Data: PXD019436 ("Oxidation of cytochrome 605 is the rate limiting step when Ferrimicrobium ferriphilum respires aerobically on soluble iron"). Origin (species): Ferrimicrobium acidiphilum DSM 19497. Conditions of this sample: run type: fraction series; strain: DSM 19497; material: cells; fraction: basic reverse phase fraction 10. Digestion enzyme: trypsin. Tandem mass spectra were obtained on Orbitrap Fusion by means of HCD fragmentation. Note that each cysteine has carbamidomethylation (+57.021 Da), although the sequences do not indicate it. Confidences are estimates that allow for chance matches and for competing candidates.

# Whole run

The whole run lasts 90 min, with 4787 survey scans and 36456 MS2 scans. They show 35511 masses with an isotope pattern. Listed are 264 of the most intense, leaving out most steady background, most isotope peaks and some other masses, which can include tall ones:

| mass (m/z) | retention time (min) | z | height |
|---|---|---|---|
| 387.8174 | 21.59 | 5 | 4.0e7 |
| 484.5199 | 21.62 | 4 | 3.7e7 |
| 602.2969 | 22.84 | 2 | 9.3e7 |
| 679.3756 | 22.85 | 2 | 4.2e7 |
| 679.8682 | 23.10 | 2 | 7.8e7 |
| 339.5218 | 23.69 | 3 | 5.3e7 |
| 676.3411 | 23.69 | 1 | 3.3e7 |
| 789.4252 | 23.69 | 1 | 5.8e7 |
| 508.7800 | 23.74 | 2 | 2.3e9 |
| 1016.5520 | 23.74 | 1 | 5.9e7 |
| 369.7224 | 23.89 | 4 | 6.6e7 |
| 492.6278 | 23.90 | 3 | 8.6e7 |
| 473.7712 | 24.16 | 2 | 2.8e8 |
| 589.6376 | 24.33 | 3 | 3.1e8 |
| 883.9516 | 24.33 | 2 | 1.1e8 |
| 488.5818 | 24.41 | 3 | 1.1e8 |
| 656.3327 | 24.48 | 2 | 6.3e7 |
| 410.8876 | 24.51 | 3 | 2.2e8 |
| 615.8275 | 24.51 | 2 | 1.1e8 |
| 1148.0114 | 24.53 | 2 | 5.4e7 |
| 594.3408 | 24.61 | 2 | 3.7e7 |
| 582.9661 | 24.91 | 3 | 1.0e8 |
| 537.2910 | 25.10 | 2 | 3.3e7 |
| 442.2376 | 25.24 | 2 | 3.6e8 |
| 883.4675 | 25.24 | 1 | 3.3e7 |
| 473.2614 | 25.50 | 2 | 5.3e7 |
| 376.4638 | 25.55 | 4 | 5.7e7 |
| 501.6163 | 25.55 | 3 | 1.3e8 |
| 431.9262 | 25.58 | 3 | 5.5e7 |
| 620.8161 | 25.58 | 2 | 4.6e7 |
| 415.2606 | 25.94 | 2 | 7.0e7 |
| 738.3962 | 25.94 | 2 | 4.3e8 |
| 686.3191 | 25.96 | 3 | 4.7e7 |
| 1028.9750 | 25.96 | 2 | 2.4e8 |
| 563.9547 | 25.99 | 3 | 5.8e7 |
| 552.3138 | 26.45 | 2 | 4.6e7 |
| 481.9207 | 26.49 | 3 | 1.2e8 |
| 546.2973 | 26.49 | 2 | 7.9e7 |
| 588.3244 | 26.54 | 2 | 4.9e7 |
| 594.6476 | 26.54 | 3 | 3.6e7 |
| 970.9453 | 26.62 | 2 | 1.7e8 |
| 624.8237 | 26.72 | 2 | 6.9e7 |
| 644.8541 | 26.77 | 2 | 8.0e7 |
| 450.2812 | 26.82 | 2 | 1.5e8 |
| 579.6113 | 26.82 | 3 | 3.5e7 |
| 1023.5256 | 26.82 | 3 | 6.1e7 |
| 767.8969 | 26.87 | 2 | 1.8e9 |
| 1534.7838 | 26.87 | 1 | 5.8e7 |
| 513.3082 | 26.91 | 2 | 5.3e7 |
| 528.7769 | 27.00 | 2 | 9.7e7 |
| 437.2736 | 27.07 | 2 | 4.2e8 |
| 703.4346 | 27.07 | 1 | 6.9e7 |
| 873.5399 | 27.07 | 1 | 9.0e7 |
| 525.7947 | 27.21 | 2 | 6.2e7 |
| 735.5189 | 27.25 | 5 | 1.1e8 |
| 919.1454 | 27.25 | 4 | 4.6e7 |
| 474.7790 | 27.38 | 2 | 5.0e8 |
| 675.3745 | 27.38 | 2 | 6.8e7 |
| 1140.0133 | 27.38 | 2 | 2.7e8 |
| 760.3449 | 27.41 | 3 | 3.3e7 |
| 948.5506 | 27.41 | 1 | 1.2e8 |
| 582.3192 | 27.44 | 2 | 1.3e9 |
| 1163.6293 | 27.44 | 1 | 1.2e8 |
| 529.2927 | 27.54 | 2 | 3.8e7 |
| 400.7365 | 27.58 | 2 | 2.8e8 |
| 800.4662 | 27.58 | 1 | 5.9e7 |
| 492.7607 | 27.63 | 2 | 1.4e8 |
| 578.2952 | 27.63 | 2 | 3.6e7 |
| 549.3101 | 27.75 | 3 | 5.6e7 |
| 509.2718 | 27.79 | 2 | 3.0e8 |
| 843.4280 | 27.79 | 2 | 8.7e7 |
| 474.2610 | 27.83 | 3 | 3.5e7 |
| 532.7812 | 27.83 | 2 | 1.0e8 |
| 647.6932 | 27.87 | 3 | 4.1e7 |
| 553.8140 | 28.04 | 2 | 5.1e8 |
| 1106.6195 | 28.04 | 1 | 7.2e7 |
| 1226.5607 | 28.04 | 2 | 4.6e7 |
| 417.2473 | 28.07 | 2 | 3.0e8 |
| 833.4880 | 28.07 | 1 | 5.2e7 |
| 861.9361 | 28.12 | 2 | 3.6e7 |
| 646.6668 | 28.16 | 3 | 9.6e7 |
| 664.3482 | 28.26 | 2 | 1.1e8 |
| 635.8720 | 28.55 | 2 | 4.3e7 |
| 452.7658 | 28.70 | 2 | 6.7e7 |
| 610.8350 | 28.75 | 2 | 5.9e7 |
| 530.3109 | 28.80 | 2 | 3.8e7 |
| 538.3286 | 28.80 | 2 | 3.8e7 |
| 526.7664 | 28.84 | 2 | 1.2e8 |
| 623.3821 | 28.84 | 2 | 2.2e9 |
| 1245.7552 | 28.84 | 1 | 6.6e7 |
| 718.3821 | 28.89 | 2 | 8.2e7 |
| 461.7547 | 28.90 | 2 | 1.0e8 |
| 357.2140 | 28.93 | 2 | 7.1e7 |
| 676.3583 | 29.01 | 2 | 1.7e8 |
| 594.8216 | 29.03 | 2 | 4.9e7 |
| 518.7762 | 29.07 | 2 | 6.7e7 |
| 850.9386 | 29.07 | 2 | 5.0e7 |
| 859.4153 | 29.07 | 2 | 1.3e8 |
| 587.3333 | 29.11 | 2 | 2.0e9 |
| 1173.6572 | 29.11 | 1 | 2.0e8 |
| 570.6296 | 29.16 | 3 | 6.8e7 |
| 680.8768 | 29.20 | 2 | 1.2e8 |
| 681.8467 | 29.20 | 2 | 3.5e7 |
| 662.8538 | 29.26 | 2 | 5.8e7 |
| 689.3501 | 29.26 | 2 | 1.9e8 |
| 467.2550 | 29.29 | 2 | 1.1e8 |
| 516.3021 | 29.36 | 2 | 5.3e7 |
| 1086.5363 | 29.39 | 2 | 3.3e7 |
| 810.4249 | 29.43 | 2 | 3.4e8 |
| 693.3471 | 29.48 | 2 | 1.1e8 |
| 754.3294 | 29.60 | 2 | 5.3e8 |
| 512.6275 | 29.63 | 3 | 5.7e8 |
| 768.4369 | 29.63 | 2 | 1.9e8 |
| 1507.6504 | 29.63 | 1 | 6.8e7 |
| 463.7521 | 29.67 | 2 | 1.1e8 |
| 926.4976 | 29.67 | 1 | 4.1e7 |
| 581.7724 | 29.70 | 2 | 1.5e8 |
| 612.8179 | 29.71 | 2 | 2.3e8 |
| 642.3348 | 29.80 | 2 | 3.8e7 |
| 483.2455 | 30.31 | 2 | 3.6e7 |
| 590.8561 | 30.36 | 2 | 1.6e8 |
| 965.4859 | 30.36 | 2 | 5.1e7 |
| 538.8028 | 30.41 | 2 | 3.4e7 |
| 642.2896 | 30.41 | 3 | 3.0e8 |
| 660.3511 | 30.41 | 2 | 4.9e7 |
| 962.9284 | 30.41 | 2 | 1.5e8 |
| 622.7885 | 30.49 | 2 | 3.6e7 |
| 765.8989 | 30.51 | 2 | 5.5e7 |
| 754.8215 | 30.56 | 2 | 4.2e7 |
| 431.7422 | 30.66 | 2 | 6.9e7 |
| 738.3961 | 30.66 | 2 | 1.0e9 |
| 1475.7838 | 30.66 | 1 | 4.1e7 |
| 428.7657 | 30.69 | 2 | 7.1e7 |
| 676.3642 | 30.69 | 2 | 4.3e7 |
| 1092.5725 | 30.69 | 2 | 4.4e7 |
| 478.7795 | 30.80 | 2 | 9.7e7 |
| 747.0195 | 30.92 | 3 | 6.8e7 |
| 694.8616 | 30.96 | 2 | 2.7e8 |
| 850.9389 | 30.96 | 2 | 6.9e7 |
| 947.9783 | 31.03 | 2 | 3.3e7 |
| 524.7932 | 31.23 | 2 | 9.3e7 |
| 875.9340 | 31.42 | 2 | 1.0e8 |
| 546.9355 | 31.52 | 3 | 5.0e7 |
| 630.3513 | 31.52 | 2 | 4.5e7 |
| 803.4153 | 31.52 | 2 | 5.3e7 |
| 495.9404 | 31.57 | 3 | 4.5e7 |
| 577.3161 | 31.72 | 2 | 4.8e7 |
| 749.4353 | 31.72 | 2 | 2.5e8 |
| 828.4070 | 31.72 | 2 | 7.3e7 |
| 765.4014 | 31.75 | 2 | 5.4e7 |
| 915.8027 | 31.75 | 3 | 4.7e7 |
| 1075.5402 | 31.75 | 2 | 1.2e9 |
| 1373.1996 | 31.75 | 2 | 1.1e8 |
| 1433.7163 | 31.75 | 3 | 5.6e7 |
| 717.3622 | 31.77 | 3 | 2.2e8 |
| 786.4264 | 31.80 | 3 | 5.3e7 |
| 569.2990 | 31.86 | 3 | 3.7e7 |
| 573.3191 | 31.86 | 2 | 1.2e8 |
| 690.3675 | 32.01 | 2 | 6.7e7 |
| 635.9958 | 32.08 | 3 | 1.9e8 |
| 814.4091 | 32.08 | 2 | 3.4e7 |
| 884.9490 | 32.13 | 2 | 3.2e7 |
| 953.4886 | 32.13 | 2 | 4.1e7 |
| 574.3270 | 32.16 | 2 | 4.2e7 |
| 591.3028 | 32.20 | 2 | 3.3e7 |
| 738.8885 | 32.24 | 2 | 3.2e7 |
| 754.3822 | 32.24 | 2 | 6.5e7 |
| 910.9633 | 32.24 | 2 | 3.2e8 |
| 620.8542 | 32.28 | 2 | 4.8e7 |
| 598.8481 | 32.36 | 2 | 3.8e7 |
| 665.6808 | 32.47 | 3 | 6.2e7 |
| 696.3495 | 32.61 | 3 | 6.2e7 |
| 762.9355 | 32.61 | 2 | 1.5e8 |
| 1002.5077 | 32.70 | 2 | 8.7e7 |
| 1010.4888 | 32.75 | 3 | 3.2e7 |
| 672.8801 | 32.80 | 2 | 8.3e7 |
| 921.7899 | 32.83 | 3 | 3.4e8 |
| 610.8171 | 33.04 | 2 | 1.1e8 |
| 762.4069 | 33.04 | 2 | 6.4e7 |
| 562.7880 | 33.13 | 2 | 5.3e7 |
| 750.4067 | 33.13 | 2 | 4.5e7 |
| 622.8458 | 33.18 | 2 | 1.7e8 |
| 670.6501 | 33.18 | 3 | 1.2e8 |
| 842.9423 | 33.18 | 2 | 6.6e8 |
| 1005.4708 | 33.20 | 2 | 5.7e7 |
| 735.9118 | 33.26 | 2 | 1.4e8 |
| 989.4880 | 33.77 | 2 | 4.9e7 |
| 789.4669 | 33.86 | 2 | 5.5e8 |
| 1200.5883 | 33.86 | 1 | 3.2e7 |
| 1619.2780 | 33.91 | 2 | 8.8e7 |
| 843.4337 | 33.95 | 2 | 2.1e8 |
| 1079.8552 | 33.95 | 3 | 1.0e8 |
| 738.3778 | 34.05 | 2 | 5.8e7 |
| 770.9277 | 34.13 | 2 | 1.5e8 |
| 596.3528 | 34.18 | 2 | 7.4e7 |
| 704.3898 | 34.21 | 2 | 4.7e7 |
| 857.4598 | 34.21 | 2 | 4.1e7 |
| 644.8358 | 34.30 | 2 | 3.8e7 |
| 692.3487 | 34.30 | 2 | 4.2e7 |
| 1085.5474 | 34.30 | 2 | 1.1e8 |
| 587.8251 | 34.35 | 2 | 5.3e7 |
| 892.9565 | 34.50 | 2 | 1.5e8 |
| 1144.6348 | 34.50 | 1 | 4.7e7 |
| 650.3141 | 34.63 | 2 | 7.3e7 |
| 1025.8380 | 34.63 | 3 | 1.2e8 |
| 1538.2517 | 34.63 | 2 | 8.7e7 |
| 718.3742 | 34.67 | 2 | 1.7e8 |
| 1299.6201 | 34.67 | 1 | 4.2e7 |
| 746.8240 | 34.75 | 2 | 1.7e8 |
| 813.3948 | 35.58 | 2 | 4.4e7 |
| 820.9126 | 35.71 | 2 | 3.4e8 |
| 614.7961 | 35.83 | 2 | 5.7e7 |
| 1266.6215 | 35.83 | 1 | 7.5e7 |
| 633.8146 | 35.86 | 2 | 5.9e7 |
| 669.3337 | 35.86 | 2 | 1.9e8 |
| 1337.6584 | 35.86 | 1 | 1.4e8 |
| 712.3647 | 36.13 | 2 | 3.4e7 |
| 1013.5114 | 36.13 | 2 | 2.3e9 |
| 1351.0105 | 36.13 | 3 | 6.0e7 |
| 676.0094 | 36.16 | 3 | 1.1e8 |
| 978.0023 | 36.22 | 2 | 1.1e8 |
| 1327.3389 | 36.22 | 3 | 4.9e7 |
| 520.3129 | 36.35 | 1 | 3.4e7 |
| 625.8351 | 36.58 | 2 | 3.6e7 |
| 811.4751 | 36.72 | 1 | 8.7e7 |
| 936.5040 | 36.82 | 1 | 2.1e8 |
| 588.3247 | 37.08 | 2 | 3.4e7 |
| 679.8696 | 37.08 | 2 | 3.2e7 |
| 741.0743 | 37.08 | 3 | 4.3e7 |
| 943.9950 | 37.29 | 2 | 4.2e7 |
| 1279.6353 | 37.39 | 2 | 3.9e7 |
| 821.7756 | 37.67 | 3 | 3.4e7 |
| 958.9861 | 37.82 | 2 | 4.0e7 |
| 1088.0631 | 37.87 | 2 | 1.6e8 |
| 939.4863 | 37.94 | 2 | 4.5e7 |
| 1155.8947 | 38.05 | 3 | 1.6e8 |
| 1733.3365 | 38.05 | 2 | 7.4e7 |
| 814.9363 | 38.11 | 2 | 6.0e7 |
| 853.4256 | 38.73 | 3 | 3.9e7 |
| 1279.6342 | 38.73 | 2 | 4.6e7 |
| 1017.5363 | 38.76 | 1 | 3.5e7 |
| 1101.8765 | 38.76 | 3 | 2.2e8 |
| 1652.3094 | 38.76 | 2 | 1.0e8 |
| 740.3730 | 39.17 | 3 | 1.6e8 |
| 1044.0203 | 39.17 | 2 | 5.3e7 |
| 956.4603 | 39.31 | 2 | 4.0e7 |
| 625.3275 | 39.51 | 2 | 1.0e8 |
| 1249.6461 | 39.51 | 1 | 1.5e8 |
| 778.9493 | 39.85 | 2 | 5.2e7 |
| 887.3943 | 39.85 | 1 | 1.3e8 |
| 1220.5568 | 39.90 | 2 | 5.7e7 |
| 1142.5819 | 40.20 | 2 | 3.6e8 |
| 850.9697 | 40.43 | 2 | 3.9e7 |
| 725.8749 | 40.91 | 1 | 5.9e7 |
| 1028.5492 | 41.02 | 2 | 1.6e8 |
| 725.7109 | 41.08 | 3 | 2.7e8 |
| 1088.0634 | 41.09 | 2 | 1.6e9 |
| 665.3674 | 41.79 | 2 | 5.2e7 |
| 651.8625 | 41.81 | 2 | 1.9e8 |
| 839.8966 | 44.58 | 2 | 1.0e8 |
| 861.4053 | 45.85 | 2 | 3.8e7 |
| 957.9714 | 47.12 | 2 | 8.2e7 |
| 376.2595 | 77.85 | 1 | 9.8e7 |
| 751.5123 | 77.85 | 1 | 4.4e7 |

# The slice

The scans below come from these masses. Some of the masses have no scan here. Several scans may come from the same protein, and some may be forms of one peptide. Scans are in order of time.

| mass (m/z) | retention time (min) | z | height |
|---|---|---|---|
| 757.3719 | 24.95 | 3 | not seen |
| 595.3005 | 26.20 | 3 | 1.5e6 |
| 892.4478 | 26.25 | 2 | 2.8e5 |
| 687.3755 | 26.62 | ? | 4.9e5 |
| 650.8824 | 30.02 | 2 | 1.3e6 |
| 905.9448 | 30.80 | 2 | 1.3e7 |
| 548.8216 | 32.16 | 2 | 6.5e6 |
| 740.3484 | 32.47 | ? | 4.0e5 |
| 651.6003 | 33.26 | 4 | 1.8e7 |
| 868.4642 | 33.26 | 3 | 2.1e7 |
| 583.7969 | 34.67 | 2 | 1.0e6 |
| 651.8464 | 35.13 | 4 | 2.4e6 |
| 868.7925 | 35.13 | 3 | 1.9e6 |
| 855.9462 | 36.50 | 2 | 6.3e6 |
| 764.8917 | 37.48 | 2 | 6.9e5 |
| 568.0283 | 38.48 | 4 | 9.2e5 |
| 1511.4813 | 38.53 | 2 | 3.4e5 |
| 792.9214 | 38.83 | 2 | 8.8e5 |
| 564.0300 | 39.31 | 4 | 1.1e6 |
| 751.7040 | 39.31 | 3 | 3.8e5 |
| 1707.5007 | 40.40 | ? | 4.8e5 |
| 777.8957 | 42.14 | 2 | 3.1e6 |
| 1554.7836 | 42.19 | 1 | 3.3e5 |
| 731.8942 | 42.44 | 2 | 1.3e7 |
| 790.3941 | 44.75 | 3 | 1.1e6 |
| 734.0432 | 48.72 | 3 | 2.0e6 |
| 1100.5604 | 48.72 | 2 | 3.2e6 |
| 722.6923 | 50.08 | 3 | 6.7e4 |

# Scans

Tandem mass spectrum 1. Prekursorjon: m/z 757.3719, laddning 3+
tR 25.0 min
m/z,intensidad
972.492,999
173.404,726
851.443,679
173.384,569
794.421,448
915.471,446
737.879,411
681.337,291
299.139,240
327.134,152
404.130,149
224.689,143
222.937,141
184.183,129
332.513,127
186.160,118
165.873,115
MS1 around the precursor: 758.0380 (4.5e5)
Call: YYNQNLITTNTSCAPTRPR (prob. 0.90)
Source protein: Hyaluronan synthase (hyaD1, A0A0D8FVD0)
Peak labels: 299.14: a2, 327.13: b2, 681.34: y12^2+, 737.88: y13^2+, 794.42: y14^2+, 851.44: y15^2+, 915.47: y16^2+, 972.49: y17^2+

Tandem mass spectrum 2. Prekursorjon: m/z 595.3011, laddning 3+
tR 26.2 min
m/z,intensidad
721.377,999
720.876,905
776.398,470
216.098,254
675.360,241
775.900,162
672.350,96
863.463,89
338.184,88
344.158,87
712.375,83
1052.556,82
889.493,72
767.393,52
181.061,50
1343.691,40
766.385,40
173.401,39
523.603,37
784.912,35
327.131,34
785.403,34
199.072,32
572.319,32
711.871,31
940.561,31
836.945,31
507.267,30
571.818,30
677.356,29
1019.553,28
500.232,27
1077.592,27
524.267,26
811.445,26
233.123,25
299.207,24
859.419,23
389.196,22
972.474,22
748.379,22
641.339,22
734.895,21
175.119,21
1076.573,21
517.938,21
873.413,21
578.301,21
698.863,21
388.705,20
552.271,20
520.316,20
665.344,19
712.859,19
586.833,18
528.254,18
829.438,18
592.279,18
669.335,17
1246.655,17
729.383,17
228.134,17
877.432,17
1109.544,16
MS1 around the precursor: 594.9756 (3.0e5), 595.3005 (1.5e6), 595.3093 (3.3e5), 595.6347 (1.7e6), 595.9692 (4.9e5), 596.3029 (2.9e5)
Call: SQQPPGHYLTPAQFGR (prob. 0.99)
Source protein: Pseudomonalisin (pcp2, A0A0D8FUU4)
Peak labels: 175.12: y1, 199.07: b2-NH3, 216.10: b2, 327.13: b3-NH3, 338.18: y6^2+, 344.16: b3, 388.71: y7^2+, 389.20: int PPGH, 507.27: y4, 523.60: y14^3+, 578.30: y5, 665.34: int PPGHYL, 669.34: int PGHYLT, 672.35: y12^2+, 675.36: y6, 711.87: y13-H2O^2+, 720.88: y13^2+, 721.38: y13^2+ isotope, 775.90: y14-H2O^2+, 784.91: y14^2+, 889.49: y8, 1052.56: y9, 1109.54: b10, 1343.69: y12
Looks chimeric with: TLHEYAGTVVAITHDR, charge 3, m/z 594.98; its peaks: 528.25: y4, 641.34: y5, 712.38: y6, 811.45: y7, 873.41: b8

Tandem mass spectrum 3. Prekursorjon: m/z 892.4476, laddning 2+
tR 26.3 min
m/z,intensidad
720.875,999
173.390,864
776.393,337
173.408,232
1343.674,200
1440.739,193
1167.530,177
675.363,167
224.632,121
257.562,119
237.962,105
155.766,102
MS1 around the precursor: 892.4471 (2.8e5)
Same neutral mass as scan 2, at another charge and at about the same time. The peaks in common include that scan's y6, y12 and y13^2+.
Call: SQQPPGHYLTPAQFGR (prob. 0.90)
Source protein: Pseudomonalisin (pcp2, A0A0D8FUU4)
Peak labels: 675.36: y6, 720.88: y13^2+, 776.39: y7, 1343.67: y12, 1440.74: y13

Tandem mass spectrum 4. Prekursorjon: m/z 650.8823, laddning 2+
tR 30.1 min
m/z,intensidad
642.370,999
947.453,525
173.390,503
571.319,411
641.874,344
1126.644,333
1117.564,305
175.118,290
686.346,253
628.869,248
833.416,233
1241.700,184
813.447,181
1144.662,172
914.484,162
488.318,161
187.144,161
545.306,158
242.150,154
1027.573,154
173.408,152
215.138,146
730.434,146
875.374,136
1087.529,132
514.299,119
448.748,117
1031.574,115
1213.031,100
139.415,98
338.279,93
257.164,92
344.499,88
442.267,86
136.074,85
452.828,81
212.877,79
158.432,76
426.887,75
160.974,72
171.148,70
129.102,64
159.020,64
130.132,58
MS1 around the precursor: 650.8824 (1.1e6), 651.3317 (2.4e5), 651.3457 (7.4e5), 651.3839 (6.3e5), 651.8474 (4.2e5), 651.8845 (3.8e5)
Call: RLTAELETLVR (prob. 0.99)
Source protein: Alpha,alpha-trehalose-phosphate synthase [UDP-forming] (otsA, A0A0D8FXC2)
Peak labels: 175.12: y1, 187.14: int LT-CO, 215.14: int LT, 257.16: y2-NH3, 448.75: b8-H2O^2+, 488.32: y4, 514.30: b9^2+, 571.32: b5, 641.87: precursor-H2O^2+, 642.37: precursor-NH3^2+, 730.43: y6, 813.45: b7, 914.48: b8, 1027.57: b9, 1031.57: y9, 1126.64: b10, 1144.66: y10

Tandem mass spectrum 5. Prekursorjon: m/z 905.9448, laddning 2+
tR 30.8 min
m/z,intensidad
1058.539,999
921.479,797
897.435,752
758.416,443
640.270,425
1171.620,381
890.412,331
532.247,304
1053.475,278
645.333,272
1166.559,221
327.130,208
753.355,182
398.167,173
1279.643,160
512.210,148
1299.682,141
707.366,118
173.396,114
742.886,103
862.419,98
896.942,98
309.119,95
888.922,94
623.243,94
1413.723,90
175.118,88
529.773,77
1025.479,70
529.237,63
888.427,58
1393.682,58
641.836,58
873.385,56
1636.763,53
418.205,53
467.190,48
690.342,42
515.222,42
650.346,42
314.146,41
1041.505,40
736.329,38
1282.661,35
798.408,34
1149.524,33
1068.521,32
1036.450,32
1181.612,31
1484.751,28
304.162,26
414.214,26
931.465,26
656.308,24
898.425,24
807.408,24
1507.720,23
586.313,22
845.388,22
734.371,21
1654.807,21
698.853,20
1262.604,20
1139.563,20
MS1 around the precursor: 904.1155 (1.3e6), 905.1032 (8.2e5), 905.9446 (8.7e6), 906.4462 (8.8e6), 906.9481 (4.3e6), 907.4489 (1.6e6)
Call: (pyro)-QSQANQLHYLINNER (prob. 0.99)
Source protein: Cysteine-rich secretory protein family protein (FEAC_13360, A0A0D8FV72)
Peak labels: 175.12: y1, 304.16: y2, 309.12: b3-H2O, 314.15: int QAN, 327.13: b3, 398.17: b4, 414.21: int LHY, 418.21: y3, 512.21: b5, 515.22: y4-NH3, 529.77: y8^2+, 532.25: y4, 586.31: y9^2+, 623.24: b6-NH3, 640.27: b6, 641.84: y10-NH3^2+, 645.33: y5, 650.35: y10^2+, 698.85: y11-NH3^2+, 707.37: y11^2+, 734.37: y12-NH3^2+, 736.33: b7-NH3, 742.89: y12^2+, 753.36: b7, 758.42: y6, 862.42: a8, 873.39: b8-NH3, 890.41: b8, 896.94: precursor-H2O^2+, 897.44: precursor-NH3^2+, 921.48: y7, 1025.48: a9, 1036.45: b9-NH3, 1041.51: y8-NH3, 1053.48: b9, 1058.54: y8, 1149.52: b10-NH3, 1166.56: b10, 1171.62: y9, 1279.64: b11, 1282.66: y10-NH3, 1299.68: y10, 1393.68: b12, 1413.72: y11, 1484.75: y12, 1507.72: b13, 1636.76: b14

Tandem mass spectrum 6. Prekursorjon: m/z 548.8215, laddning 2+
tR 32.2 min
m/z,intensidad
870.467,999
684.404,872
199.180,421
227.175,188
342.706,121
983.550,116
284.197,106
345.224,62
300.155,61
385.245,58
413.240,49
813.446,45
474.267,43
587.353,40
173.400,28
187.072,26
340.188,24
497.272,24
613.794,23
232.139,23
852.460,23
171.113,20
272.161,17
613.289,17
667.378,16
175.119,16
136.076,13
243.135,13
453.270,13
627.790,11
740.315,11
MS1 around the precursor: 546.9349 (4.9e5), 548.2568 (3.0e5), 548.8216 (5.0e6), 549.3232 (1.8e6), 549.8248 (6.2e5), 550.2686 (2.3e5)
Call: LLGEPLEIGR (prob. 0.99)
Source protein: Homoserine dehydrogenase (hom, A0A0D8FWB7)
Peak labels: 171.11: int LG, 175.12: y1, 187.07: int GE, 199.18: a2, 227.18: b2, 232.14: y2, 243.14: int LE, 284.20: b3, 300.16: int LGE, 340.19: int EPL, 342.71: y6^2+, 345.22: y3, 385.25: a4, 413.24: b4, 453.27: int PLEI, 474.27: y4, 587.35: y5, 667.38: y6-NH3, 684.40: y6, 813.45: y7, 852.46: y8-H2O, 870.47: y8, 983.55: y9

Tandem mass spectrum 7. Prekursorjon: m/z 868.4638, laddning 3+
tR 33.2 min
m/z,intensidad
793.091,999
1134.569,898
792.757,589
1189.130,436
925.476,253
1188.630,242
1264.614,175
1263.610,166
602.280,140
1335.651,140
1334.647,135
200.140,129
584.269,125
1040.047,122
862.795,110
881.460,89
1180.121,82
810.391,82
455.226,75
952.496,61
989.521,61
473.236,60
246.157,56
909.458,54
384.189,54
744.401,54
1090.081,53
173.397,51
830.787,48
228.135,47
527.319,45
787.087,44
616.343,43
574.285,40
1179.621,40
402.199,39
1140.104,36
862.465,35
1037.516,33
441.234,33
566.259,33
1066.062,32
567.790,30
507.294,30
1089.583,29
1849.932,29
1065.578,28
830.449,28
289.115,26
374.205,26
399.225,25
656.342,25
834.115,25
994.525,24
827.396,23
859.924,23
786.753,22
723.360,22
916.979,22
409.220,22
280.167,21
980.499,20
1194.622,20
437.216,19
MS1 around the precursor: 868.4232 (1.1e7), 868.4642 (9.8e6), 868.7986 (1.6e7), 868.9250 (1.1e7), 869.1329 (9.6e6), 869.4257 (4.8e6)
Call: NLPTVTKPTSQLEELAHQAAVEAR (prob. 0.99)
Source protein: Cysteine-rich secretory protein family protein (FEAC_13360, A0A0D8FV72)
Peak labels: 200.14: a2, 228.14: b2, 246.16: y2, 399.23: int PTVT, 441.23: y8^2+, 507.29: b5-H2O, 527.32: int PTVTK, 616.34: y6, 744.40: y7, 792.76: y22^3+, 793.09: y22^3+ isotope, 830.45: y23^3+, 830.79: y23^3+ isotope, 862.47: precursor-H2O^3+, 862.80: precursor-NH3^3+, 881.46: y8, 925.48: y17^2+, 952.50: y9, 989.52: y18^2+, 994.53: b18^2+, 1040.05: y19^2+, 1065.58: y10, 1089.58: y20^2+, 1090.08: y20^2+ isotope, 1140.10: y21^2+, 1179.62: b22^2+, 1180.12: y22-NH3^2+, 1188.63: y22^2+, 1189.13: y22^2+ isotope, 1194.62: y11, 1849.93: y17
Looks chimeric with: SGGSLAEPGAVSWQFSR, charge 2, m/z 868.42; its peaks: 289.12: b4, 402.20: b5, 409.22: y3, 473.24: b6, 602.28: b7, 723.36: y5, 810.39: y6, 827.40: b10, 909.46: y7, 980.50: y8, 1037.52: y9, 1134.57: y10, 1263.61: y11, 1334.65: y12

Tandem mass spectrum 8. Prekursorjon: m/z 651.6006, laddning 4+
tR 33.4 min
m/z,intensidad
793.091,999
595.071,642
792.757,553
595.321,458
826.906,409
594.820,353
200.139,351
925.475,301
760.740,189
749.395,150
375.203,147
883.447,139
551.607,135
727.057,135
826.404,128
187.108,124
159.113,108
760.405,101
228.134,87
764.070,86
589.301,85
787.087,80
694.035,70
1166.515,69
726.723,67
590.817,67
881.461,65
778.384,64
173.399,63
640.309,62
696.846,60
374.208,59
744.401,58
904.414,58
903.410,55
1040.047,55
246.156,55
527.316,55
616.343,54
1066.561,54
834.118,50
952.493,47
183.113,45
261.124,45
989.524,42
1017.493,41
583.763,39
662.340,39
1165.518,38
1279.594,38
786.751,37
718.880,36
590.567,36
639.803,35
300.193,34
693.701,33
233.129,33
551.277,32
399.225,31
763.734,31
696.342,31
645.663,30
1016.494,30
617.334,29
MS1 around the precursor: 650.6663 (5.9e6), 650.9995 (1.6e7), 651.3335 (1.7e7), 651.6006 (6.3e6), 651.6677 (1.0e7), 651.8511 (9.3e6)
The same neutral mass as scan 7, in a different charge state and at about the same time. Recurring here: that scan's y6, y7, y8, y9, y17^2+, y18^2+, y19^2+ and y22^3+.
Call: NLPTVTKPTSQLEELAHQAAVEAR (prob. 0.99)
Source protein: Cysteine-rich secretory protein family protein (FEAC_13360, A0A0D8FV72)
Peak labels: 200.14: a2, 228.13: b2, 246.16: y2, 375.20: y3, 399.23: int PTVT, 527.32: int PTVTK, 589.30: y11-NH3^2+, 594.82: y22^4+, 595.07: y22^4+ isotope, 616.34: y6, 662.34: y12^2+, 693.70: y19^3+, 694.04: y19^3+ isotope, 718.88: y13^2+, 726.72: y20^3+, 727.06: y20^3+ isotope, 744.40: y7, 760.41: y21^3+, 760.74: y21^3+ isotope, 786.75: b22^3+, 787.09: b22^3+ isotope, 792.76: y22^3+, 793.09: y22^3+ isotope, 881.46: y8, 925.48: y17^2+, 952.49: y9, 989.52: y18^2+, 1040.05: y19^2+
Looks chimeric with: SVLPYLIADDDPGYKER, charge 3, m/z 651.00; its peaks: 187.11: b2, 300.19: b3, 595.32: y4, 749.40: y6, 1165.52: y10

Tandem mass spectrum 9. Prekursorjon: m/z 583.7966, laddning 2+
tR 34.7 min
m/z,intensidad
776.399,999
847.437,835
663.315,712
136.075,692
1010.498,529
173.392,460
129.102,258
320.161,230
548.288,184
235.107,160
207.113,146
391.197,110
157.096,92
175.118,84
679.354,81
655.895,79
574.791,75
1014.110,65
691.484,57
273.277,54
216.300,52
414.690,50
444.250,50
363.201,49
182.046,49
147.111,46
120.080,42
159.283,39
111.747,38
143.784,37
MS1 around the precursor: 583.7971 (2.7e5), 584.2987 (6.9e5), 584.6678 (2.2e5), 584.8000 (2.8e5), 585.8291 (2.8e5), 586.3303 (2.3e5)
Call: GVYAIDEMLR (prob. 0.99)
Source protein: Alpha,alpha-trehalose-phosphate synthase [UDP-forming] (otsA, A0A0D8FXC2)
Peak labels: 129.10: a2, 136.08: immonium Y, 157.10: b2, 175.12: y1, 207.11: int YA-CO, 235.11: int YA, 320.16: b3, 363.20: a4, 391.20: b4, 548.29: y4, 574.79: precursor-H2O^2+, 663.32: y5, 776.40: y6, 847.44: y7, 1010.50: y8

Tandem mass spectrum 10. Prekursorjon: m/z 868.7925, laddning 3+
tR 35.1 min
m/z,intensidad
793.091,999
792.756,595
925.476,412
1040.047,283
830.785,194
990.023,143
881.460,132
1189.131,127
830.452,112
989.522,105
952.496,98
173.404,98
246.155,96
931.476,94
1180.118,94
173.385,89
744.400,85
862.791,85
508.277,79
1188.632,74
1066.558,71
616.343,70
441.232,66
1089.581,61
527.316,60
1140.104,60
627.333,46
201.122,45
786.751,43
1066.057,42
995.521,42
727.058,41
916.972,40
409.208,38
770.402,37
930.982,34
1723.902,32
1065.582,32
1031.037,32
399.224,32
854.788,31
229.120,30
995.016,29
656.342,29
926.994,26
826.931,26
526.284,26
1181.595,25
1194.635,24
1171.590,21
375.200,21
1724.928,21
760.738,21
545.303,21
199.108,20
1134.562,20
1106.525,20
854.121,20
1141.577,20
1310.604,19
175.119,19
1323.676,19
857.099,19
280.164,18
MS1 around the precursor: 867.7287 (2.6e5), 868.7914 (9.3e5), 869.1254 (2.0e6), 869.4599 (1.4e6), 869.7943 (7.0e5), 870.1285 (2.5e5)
Relative to scan 8, the neutral mass is about 0.98 Da heavier. The peaks in common include scan 8's y6, y7, y8, y9, y17^2+, y18^2+, y19^2+ and y22^3+. Shifted by that mass: that scan's b2 to 229.12.
Call: N(deam)LPTVTKPTSQLEELAHQAAVEAR (prob. 0.98)
Source protein: Cysteine-rich secretory protein family protein (FEAC_13360, A0A0D8FV72)
Peak labels: 175.12: y1, 199.11: int PT, 201.12: a2, 229.12: b2, 246.16: y2, 375.20: y3, 399.22: int PTVT, 409.21: b4-H2O, 441.23: y8^2+, 508.28: b5-H2O, 526.28: b5, 527.32: int PTVTK, 545.30: y5, 616.34: y6, 627.33: b6, 744.40: y7, 770.40: b14^2+, 792.76: y22^3+, 793.09: y22^3+ isotope, 826.93: b15^2+, 830.45: y23^3+, 830.79: y23^3+ isotope, 862.79: precursor-H2O^3+, 881.46: y8, 916.97: y17-NH3^2+, 925.48: y17^2+, 930.98: b17^2+, 952.50: y9, 989.52: y18^2+, 990.02: y18^2+ isotope, 995.02: b18^2+, 995.52: b18^2+ isotope, 1031.04: y19-H2O^2+, 1040.05: y19^2+, 1065.58: y10, 1066.06: b20^2+, 1066.56: b20^2+ isotope, 1089.58: y20^2+, 1140.10: y21^2+, 1171.59: b22-NH3^2+, 1180.12: b22^2+, 1188.63: y22^2+, 1189.13: y22^2+ isotope, 1194.64: y11, 1323.68: y12, 1723.90: b16

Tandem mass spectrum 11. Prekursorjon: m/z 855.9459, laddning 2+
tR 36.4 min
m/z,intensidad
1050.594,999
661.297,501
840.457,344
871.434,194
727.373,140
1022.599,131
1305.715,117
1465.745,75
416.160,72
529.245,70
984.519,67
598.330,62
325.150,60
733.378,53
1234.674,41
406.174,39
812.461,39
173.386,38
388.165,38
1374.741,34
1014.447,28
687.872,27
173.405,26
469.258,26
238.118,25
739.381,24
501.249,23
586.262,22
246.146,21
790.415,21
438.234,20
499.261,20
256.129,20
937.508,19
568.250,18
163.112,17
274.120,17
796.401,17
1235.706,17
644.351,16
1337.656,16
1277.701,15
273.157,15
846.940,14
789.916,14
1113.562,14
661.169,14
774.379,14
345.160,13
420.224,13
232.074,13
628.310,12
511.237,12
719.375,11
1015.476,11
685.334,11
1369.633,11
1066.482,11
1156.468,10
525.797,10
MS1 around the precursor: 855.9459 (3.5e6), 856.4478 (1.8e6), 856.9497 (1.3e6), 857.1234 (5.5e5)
Call: RENVVELPIPSACLGG (prob. 0.99)
Source protein: Uncharacterized protein (FEAC_22360, A0A0D8FUV7)
Peak labels: 232.07: int AC, 238.12: int PSA-H2O, 246.15: y3, 256.13: int PSA, 274.12: int CL, 345.16: int ACL, 388.17: y4-H2O, 406.17: y4, 416.16: int PSAC, 469.26: b8^2+, 499.26: b4, 525.80: b9^2+, 529.25: int PSACL, 586.26: int PSACLG, 598.33: b5, 644.35: b12-H2O^2+, 661.30: y7, 727.37: b6, 733.38: b13^2+, 774.38: y8, 789.92: b14^2+, 790.42: b14^2+ isotope, 812.46: a7, 840.46: b7, 846.94: precursor-H2O^2+, 871.43: y9, 937.51: b8, 984.52: y10, 1022.60: a9, 1050.59: b9, 1113.56: y11, 1234.67: b11, 1305.72: b12, 1465.75: b13

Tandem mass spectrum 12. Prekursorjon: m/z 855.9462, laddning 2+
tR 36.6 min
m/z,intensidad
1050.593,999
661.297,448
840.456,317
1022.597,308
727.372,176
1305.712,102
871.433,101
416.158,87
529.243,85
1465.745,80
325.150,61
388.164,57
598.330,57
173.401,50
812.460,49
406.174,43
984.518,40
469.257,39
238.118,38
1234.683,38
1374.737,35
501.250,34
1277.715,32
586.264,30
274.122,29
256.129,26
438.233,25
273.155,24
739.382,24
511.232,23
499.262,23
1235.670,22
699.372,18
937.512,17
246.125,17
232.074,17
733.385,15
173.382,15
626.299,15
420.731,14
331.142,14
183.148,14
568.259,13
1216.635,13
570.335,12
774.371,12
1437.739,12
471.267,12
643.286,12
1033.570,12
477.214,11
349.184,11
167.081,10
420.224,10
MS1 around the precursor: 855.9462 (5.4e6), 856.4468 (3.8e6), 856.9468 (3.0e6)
The same precursor as scan 11 and at about the same time. Recurring here: scan 11's b9, b11, b12, b13, y4, y7, y9 and y10.
Call: RENVVELPIPSACLGG (prob. 0.99)
Source protein: Uncharacterized protein (FEAC_22360, A0A0D8FUV7)
Peak labels: 232.07: int AC, 238.12: int PSA-H2O, 246.13: int CL-CO, 256.13: int PSA, 274.12: int CL, 331.14: int CLG, 388.16: y4-H2O, 406.17: y4, 416.16: int PSAC, 469.26: b8^2+, 471.27: a4, 477.21: y5, 499.26: b4, 529.24: int PSACL, 570.34: a5, 586.26: int PSACLG, 598.33: b5, 626.30: int PIPSAC, 643.29: y7-H2O, 661.30: y7, 699.37: a6, 727.37: b6, 812.46: a7, 840.46: b7, 871.43: y9, 937.51: b8, 984.52: y10, 1022.60: a9, 1033.57: b9-NH3, 1050.59: b9, 1234.68: b11, 1277.72: a12, 1305.71: b12, 1465.75: b13

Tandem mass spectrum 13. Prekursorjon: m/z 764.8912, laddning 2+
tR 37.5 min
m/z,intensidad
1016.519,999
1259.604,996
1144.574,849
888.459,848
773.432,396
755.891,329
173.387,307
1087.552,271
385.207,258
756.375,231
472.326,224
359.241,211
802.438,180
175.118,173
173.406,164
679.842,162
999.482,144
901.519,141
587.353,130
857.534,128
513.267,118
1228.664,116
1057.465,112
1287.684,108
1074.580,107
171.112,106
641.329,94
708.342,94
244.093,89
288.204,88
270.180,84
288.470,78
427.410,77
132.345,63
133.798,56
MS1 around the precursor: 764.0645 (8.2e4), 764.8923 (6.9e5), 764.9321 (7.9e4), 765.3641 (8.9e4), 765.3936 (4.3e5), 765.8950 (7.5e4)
Call: LGVDGAQDWDLALR (prob. 0.99)
Source protein: Hyaluronan synthase (hyaD1, A0A0D8FVD0)
Peak labels: 171.11: b2, 175.12: y1, 244.09: int QD, 270.18: b3, 288.20: y2, 359.24: y3, 385.21: b4, 472.33: y4, 513.27: b6, 587.35: y5, 641.33: b7, 679.84: y12^2+, 708.34: y13^2+, 755.89: precursor-H2O^2+, 756.38: precursor-NH3^2+, 773.43: y6, 888.46: y7, 999.48: y8-NH3, 1016.52: y8, 1057.47: b10, 1087.55: y9, 1144.57: y10, 1259.60: y11

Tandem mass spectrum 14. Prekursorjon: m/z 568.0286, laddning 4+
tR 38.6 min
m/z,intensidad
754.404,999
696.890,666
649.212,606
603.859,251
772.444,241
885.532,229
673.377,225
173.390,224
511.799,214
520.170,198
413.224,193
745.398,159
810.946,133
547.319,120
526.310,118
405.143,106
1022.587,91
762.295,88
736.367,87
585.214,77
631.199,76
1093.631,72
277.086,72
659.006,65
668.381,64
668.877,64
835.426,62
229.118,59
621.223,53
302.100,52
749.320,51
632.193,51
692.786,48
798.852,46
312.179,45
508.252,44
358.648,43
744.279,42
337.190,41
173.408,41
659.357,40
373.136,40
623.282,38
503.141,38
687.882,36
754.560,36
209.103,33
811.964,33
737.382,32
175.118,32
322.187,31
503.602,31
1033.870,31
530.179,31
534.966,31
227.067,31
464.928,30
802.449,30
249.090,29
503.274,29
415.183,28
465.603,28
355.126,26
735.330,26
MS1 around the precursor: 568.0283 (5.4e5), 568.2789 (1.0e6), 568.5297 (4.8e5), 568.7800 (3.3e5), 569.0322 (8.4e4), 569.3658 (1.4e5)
Call: M(ox)EQDELDGELAHLVFLTHR (prob. 0.99)
Source protein: Homoserine dehydrogenase (hom, A0A0D8FWB7)
Peak labels: 175.12: y1, 209.10: int AH, 229.12: int LD, 249.09: a2, 277.09: b2, 302.10: int DGE, 312.18: y2, 322.19: int LAH, 337.19: y5^2+, 355.13: int EQD-H2O, 373.14: int EQD, 405.14: b3, 413.22: y3, 415.18: int ELDG, 464.93: y12^3+, 503.14: b4-NH3, 503.27: y13^3+, 511.80: y8^2+, 520.17: b4, 526.31: y4, 547.32: y9^2+, 585.21: b5-CH4SO, 603.86: y10^2+, 631.20: b5-H2O, 632.19: b5-NH3, 649.21: b5, 668.38: y11^2+, 668.88: y11^2+ isotope, 673.38: y5, 687.88: y12-H2O^2+, 692.79: b12^2+, 696.89: y12^2+, 744.28: b6-H2O, 745.40: y13-H2O^2+, 749.32: b13^2+, 754.40: y13^2+, 762.30: b6, 772.44: y6, 810.95: y14^2+, 885.53: y7, 1022.59: y8, 1093.63: y9

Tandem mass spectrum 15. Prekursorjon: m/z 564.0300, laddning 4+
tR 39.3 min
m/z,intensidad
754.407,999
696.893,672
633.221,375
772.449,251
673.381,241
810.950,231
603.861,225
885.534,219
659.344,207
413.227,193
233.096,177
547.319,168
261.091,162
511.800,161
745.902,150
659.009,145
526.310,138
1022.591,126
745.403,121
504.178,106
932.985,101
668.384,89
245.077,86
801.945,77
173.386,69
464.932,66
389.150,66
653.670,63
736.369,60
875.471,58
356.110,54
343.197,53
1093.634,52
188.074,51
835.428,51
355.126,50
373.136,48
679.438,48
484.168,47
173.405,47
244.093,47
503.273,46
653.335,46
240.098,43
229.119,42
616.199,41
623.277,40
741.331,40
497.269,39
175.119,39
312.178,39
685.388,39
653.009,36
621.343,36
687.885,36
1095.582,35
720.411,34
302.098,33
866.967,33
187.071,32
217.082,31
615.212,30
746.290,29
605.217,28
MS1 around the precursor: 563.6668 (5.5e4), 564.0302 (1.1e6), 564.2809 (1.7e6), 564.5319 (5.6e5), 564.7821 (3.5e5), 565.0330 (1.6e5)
Compared with scan 14, the neutral mass is about 15.99 Da lighter. The peaks in common include that scan's y9^2+, y10^2+, y11^2+, y12^2+, y12^3+, y13^2+, y13^3+ and y14^2+. Moved by the same mass, divided by the ion's charge: scan 14's b2 to 261.09, b3 to 389.15, b4 to 504.18, b5 to 633.22, b13^2+ to 741.33.
Call: MEQDELDGELAHLVFLTHR (prob. 0.99)
Source protein: Homoserine dehydrogenase (hom, A0A0D8FWB7)
Peak labels: 175.12: y1, 187.07: int GE, 217.08: int DE-CO, 229.12: int LD, 233.10: a2, 244.09: int QD, 245.08: int DE, 261.09: b2, 302.10: int DGE, 312.18: y2, 355.13: int EQD-H2O, 373.14: int EQD, 389.15: b3, 413.23: y3, 464.93: y12^3+, 503.27: y13^3+, 504.18: b4, 511.80: y8^2+, 526.31: y4, 547.32: y9^2+, 603.86: y10^2+, 615.21: b5-H2O, 616.20: b5-NH3, 633.22: b5, 668.38: y11^2+, 673.38: y5, 687.89: y12-H2O^2+, 696.89: y12^2+, 741.33: b13^2+, 745.40: y13-H2O^2+, 745.90: y13-H2O^2+ isotope, 754.41: y13^2+, 772.45: y6, 801.95: y14-H2O^2+, 810.95: y14^2+, 875.47: y15^2+, 885.53: y7, 932.99: y16^2+, 1022.59: y8, 1093.63: y9

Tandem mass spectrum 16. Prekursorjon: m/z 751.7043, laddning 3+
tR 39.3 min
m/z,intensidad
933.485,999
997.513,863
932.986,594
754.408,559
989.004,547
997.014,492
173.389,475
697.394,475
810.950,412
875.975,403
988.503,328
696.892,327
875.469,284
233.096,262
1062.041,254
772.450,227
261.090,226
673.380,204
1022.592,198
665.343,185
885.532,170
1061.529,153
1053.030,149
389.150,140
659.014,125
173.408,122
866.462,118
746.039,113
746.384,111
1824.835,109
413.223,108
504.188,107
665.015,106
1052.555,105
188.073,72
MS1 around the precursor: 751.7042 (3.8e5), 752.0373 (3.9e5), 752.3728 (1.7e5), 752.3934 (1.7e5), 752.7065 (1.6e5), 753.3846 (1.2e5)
Same neutral mass as scan 15, at another charge and at about the same time. Shared peaks include that scan's y6, y7, y8, y12^2+, y13^2+, y14^2+, y15^2+ and y16^2+.
Call: MEQDELDGELAHLVFLTHR (prob. 0.99)
Source protein: Homoserine dehydrogenase (hom, A0A0D8FWB7)
Peak labels: 233.10: a2, 261.09: b2, 389.15: b3, 413.22: y3, 665.02: y17^3+, 673.38: y5, 696.89: y12^2+, 697.39: y12^2+ isotope, 754.41: y13^2+, 772.45: y6, 810.95: y14^2+, 866.46: y15-H2O^2+, 875.47: y15^2+, 875.98: y15^2+ isotope, 885.53: y7, 932.99: y16^2+, 933.49: y16^2+ isotope, 988.50: y17-NH3^2+, 989.00: y17-NH3^2+ isotope, 997.01: y17^2+, 997.51: y17^2+ isotope, 1022.59: y8, 1053.03: y18-NH3^2+, 1061.53: y18^2+

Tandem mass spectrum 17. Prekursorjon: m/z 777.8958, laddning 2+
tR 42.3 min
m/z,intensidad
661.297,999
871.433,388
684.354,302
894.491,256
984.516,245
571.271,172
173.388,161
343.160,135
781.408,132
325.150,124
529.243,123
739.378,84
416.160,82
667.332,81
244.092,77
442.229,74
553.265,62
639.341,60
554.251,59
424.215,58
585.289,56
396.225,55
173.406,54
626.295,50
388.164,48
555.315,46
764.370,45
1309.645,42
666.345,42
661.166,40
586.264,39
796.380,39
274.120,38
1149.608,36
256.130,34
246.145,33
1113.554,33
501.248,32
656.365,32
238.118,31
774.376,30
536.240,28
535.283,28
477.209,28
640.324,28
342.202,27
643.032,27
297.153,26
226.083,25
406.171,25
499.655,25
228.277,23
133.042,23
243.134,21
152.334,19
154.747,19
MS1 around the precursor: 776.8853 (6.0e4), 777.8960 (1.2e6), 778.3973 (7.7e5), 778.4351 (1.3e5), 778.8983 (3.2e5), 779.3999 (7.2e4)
Compared with scan 11, the neutral mass is about 156.10 Da lighter. The peaks in common include that scan's y3, y4, y7, y8, y9, y10 and y11. Moved by the same mass: that scan's b4 to 343.16 (b3 here), b5 to 442.23 (b4 here), b6 to 571.27 (b5 here), b7 to 684.35 (b6 here), b8 to 781.41 (b7 here).
Call: ENVVELPIPSACLGG (prob. 0.99)
Source protein: Uncharacterized protein (FEAC_22360, A0A0D8FUV7)
Peak labels: 133.04: immonium C(cam), 226.08: b2-H2O, 238.12: int PSA-H2O, 243.13: int EL, 244.09: b2, 246.15: y3, 256.13: int PSA, 274.12: int CL, 325.15: b3-H2O, 342.20: int VEL, 343.16: b3, 388.16: y4-H2O, 406.17: y4, 416.16: int PSAC, 424.22: b4-H2O, 442.23: b4, 477.21: y5, 529.24: int PSACL, 553.27: b5-H2O, 554.25: b5-NH3, 571.27: b5, 586.26: int PSACLG, 626.30: int PIPSAC, 661.30: y7, 666.35: b6-H2O, 667.33: b6-NH3, 684.35: b6, 774.38: y8, 781.41: b7, 871.43: y9, 894.49: b8, 984.52: y10, 1113.55: y11, 1149.61: b11, 1309.65: b12

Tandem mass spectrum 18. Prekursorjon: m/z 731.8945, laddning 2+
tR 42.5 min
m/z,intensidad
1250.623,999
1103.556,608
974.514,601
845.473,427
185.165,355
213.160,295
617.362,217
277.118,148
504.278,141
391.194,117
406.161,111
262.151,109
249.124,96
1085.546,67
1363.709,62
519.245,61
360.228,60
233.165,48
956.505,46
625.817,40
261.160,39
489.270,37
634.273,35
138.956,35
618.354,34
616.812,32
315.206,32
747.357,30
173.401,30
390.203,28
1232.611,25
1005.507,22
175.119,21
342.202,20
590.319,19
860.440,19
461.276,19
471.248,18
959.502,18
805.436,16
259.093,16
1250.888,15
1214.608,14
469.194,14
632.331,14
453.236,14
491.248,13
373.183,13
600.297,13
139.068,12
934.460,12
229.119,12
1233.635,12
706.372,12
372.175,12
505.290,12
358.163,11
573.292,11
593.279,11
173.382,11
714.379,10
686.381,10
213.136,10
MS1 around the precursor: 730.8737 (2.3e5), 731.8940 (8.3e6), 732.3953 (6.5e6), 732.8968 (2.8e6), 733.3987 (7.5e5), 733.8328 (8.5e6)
Call: VLFEELDLLESR (prob. 0.99)
Source protein: Adenylosuccinate synthetase (purA, A0A0D8FY96)
Peak labels: 175.12: y1, 185.17: a2, 213.16: b2, 229.12: int LD, 233.17: int LF-CO, 249.12: int FE-CO, 259.09: int EE, 261.16: int LF, 262.15: y2, 277.12: int FE, 342.20: int LDL, 358.16: int ELD, 360.23: b3, 372.18: int EEL, 373.18: y3-H2O, 390.20: int LFE, 391.19: y3, 406.16: int FEE, 461.28: a4, 471.25: int ELDL, 489.27: b4, 504.28: y4, 519.25: int LFEE, 600.30: b5-H2O, 616.81: y10-H2O^2+, 617.36: y5, 625.82: y10^2+, 714.38: y6-H2O, 845.47: y7, 956.51: y8-H2O, 959.50: b8, 974.51: y8, 1085.55: y9-H2O, 1103.56: y9, 1232.61: y10-H2O, 1250.62: y10, 1363.71: y11

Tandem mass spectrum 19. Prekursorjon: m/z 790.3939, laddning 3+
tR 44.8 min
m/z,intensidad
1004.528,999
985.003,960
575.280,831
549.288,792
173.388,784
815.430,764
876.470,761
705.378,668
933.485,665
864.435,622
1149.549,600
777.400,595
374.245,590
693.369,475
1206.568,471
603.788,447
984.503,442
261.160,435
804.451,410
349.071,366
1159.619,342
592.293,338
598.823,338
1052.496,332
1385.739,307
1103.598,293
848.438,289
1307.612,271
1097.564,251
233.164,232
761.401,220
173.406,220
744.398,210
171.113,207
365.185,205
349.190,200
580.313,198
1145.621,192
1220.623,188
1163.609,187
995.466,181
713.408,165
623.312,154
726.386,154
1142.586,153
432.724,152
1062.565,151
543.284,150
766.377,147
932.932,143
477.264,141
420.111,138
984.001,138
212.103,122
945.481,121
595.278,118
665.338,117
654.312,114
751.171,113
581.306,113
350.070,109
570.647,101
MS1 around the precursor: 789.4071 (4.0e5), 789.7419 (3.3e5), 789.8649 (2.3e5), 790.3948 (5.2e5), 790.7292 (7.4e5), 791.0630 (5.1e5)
Call: unidentified

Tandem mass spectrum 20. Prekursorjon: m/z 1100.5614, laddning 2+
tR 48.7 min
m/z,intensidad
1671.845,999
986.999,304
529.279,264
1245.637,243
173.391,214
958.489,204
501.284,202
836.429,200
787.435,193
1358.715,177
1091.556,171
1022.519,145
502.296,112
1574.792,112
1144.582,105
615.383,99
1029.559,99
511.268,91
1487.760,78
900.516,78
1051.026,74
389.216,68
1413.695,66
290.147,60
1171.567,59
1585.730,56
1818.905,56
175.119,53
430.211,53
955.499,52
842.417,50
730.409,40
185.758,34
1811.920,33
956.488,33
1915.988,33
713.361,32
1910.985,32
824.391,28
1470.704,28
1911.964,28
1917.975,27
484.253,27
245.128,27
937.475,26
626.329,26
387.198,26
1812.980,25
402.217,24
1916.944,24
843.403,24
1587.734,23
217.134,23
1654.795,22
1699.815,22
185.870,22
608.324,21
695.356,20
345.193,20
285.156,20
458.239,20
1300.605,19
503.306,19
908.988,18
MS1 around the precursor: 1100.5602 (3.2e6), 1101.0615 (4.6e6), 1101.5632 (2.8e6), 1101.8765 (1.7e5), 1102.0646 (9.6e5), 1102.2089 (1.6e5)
Call: VGAGPFPSELTDEIGDLLVDR (prob. 0.99)
Source protein: Adenylosuccinate synthetase (purA, A0A0D8FY96)
Peak labels: 175.12: y1, 217.13: int PF-CO, 245.13: int PF, 285.16: b4, 290.15: y2, 389.22: y3, 501.28: a6, 502.30: y4, 511.27: b6-H2O, 529.28: b6, 608.32: b7-H2O, 615.38: y5, 626.33: b7, 695.36: b8-H2O, 713.36: b8, 730.41: y6, 787.44: y7, 824.39: b9-H2O, 836.43: y15^2+, 842.42: b9, 900.52: y8, 937.48: b10-H2O, 955.50: b10, 958.49: y17^2+, 987.00: y18^2+, 1022.52: y19^2+, 1029.56: y9, 1051.03: y20^2+, 1091.56: precursor-H2O^2+, 1144.58: y10, 1171.57: b12, 1245.64: y11, 1300.61: b13, 1358.72: y12, 1413.70: b14, 1470.70: b15, 1487.76: y13, 1574.79: y14, 1585.73: b16, 1654.80: y15-NH3, 1671.85: y15, 1811.92: b18, 1818.91: y16, 1910.99: b19, 1915.99: y17

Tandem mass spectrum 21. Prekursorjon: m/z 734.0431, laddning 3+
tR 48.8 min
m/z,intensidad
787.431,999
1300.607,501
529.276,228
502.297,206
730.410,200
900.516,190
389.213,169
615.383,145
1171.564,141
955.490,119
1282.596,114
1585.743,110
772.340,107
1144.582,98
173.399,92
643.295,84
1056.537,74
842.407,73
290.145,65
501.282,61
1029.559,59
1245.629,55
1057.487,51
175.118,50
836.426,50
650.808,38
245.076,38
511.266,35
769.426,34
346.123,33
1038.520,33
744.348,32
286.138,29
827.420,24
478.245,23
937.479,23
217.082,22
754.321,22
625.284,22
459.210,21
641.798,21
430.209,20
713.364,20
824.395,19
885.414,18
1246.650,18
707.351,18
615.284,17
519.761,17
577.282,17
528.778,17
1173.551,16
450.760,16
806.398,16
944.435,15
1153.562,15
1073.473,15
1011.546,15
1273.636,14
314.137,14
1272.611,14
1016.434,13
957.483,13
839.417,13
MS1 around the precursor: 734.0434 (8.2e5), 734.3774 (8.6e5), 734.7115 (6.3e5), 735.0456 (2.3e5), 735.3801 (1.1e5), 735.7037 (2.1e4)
Same neutral mass as scan 20, in a different charge state and at about the same time. The peaks in common include scan 20's y5, y6, y7, y8, y9, y10, y11 and y15^2+.
Call: VGAGPFPSELTDEIGDLLVDR (prob. 0.99)
Source protein: Adenylosuccinate synthetase (purA, A0A0D8FY96)
Peak labels: 175.12: y1, 217.08: int SE, 245.08: int DE, 286.14: int IGD, 290.15: y2, 314.14: int PSE, 346.12: int TDE, 389.21: y3, 450.76: y8^2+, 459.21: int ELTD, 501.28: a6, 502.30: y4, 511.27: b6-H2O, 529.28: b6, 615.38: y5, 643.30: int PSELTD, 713.36: b8, 730.41: y6, 769.43: y7-H2O, 787.43: y7, 824.40: b9-H2O, 827.42: y15-H2O^2+, 836.43: y15^2+, 842.41: b9, 900.52: y8, 937.48: b10-H2O, 955.49: b10, 1011.55: y9-H2O, 1029.56: y9, 1038.52: b11-H2O, 1056.54: b11, 1144.58: y10, 1153.56: b12-H2O, 1171.56: b12, 1245.63: y11, 1272.61: a13, 1282.60: b13-H2O, 1300.61: b13, 1585.74: b16

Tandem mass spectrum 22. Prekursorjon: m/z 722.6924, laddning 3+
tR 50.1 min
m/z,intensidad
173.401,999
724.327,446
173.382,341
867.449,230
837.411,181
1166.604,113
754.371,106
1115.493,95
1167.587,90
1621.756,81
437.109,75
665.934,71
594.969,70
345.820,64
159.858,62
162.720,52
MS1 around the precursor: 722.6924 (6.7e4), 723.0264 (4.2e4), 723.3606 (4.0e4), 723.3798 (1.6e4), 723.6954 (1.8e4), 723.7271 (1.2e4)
Call: LPVDAEQ(deam)ILADYLGEYAQ(deam)R (prob. 0.80) or none of these (prob. 0.20)
Source protein: Adenylosuccinate synthetase (purA, A0A0D8FY96), if the peptide is right
Peak labels: 724.33: y6, 754.37: b7, 837.41: y7, 867.45: b8, 1115.49: y9, 1166.60: b11

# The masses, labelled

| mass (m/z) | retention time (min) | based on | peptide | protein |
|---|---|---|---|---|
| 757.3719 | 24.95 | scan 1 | YYNQNLITTNTSCAPTRPR | hyaD1 |
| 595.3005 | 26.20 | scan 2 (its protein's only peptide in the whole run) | SQQPPGHYLTPAQFGR | pcp2 (rests on one peptide) |
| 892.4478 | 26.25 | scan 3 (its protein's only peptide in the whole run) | SQQPPGHYLTPAQFGR | pcp2 (rests on one peptide) |
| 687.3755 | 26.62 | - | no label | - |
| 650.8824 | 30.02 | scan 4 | RLTAELETLVR | otsA |
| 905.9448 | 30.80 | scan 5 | (pyro)-QSQANQLHYLINNER | Cysteine-rich secretory protein family protein (A0A0D8FV72) |
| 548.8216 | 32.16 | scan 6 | LLGEPLEIGR | hom |
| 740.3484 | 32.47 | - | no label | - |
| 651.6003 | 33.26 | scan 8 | NLPTVTKPTSQLEELAHQAAVEAR | Cysteine-rich secretory protein family protein (A0A0D8FV72) |
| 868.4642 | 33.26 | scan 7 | NLPTVTKPTSQLEELAHQAAVEAR | Cysteine-rich secretory protein family protein (A0A0D8FV72) |
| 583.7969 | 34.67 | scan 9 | GVYAIDEMLR | otsA |
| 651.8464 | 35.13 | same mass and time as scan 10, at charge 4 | N(deam)LPTVTKPTSQLEELAHQAAVEAR | Cysteine-rich secretory protein family protein (A0A0D8FV72) |
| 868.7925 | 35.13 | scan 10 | N(deam)LPTVTKPTSQLEELAHQAAVEAR | Cysteine-rich secretory protein family protein (A0A0D8FV72) |
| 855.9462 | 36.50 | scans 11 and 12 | RENVVELPIPSACLGG | Uncharacterized protein (A0A0D8FUV7) |
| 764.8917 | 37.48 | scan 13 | LGVDGAQDWDLALR | hyaD1 |
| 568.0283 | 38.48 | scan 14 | M(ox)EQDELDGELAHLVFLTHR | hom |
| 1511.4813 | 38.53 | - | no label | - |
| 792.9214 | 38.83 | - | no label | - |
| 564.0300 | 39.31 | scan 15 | MEQDELDGELAHLVFLTHR | hom |
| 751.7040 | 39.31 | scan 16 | MEQDELDGELAHLVFLTHR | hom |
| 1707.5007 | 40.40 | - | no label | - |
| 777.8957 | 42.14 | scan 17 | ENVVELPIPSACLGG | Uncharacterized protein (A0A0D8FUV7) |
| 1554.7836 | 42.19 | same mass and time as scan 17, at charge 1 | ENVVELPIPSACLGG | Uncharacterized protein (A0A0D8FUV7) |
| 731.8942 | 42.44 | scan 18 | VLFEELDLLESR | purA |
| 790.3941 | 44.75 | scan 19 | no label | - |
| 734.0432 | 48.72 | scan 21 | VGAGPFPSELTDEIGDLLVDR | purA |
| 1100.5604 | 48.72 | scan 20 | VGAGPFPSELTDEIGDLLVDR | purA |
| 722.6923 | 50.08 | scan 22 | LPVDAEQ(deam)ILADYLGEYAQ(deam)R (uncertain) | purA, if the peptide is right |

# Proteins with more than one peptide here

- Scans 1 and 13: 2 peptides of Hyaluronan synthase (hyaD1, A0A0D8FVD0). These scans cover residues 292-305 and 627-645 of its 791 residues.
- Scans 4 and 9: 2 peptides of Alpha,alpha-trehalose-phosphate synthase [UDP-forming] (otsA, A0A0D8FXC2). These scans cover residues 281-290 and 317-327 of its 452 residues.
- Scans 5, 7, 8 and 10: 2 peptides of Cysteine-rich secretory protein family protein (FEAC_13360, A0A0D8FV72). These scans cover residues 90-104 and 108-131 of its 282 residues.
- Scans 6, 14, 15 and 16: 2 peptides of Homoserine dehydrogenase (hom, A0A0D8FWB7). These scans cover residues 29-38 and 378-396 of its 426 residues.
- Scans 11, 12 and 17: 2 peptides of Uncharacterized protein (FEAC_22360, A0A0D8FUV7). These scans cover residues 390-405 of its 405 residues.
- Scans 18, 20 and 21: 2 peptides of Adenylosuccinate synthetase (purA, A0A0D8FY96). These scans cover residues 78-89 and 273-293 of its 426 residues. Scan 22 may belong here too.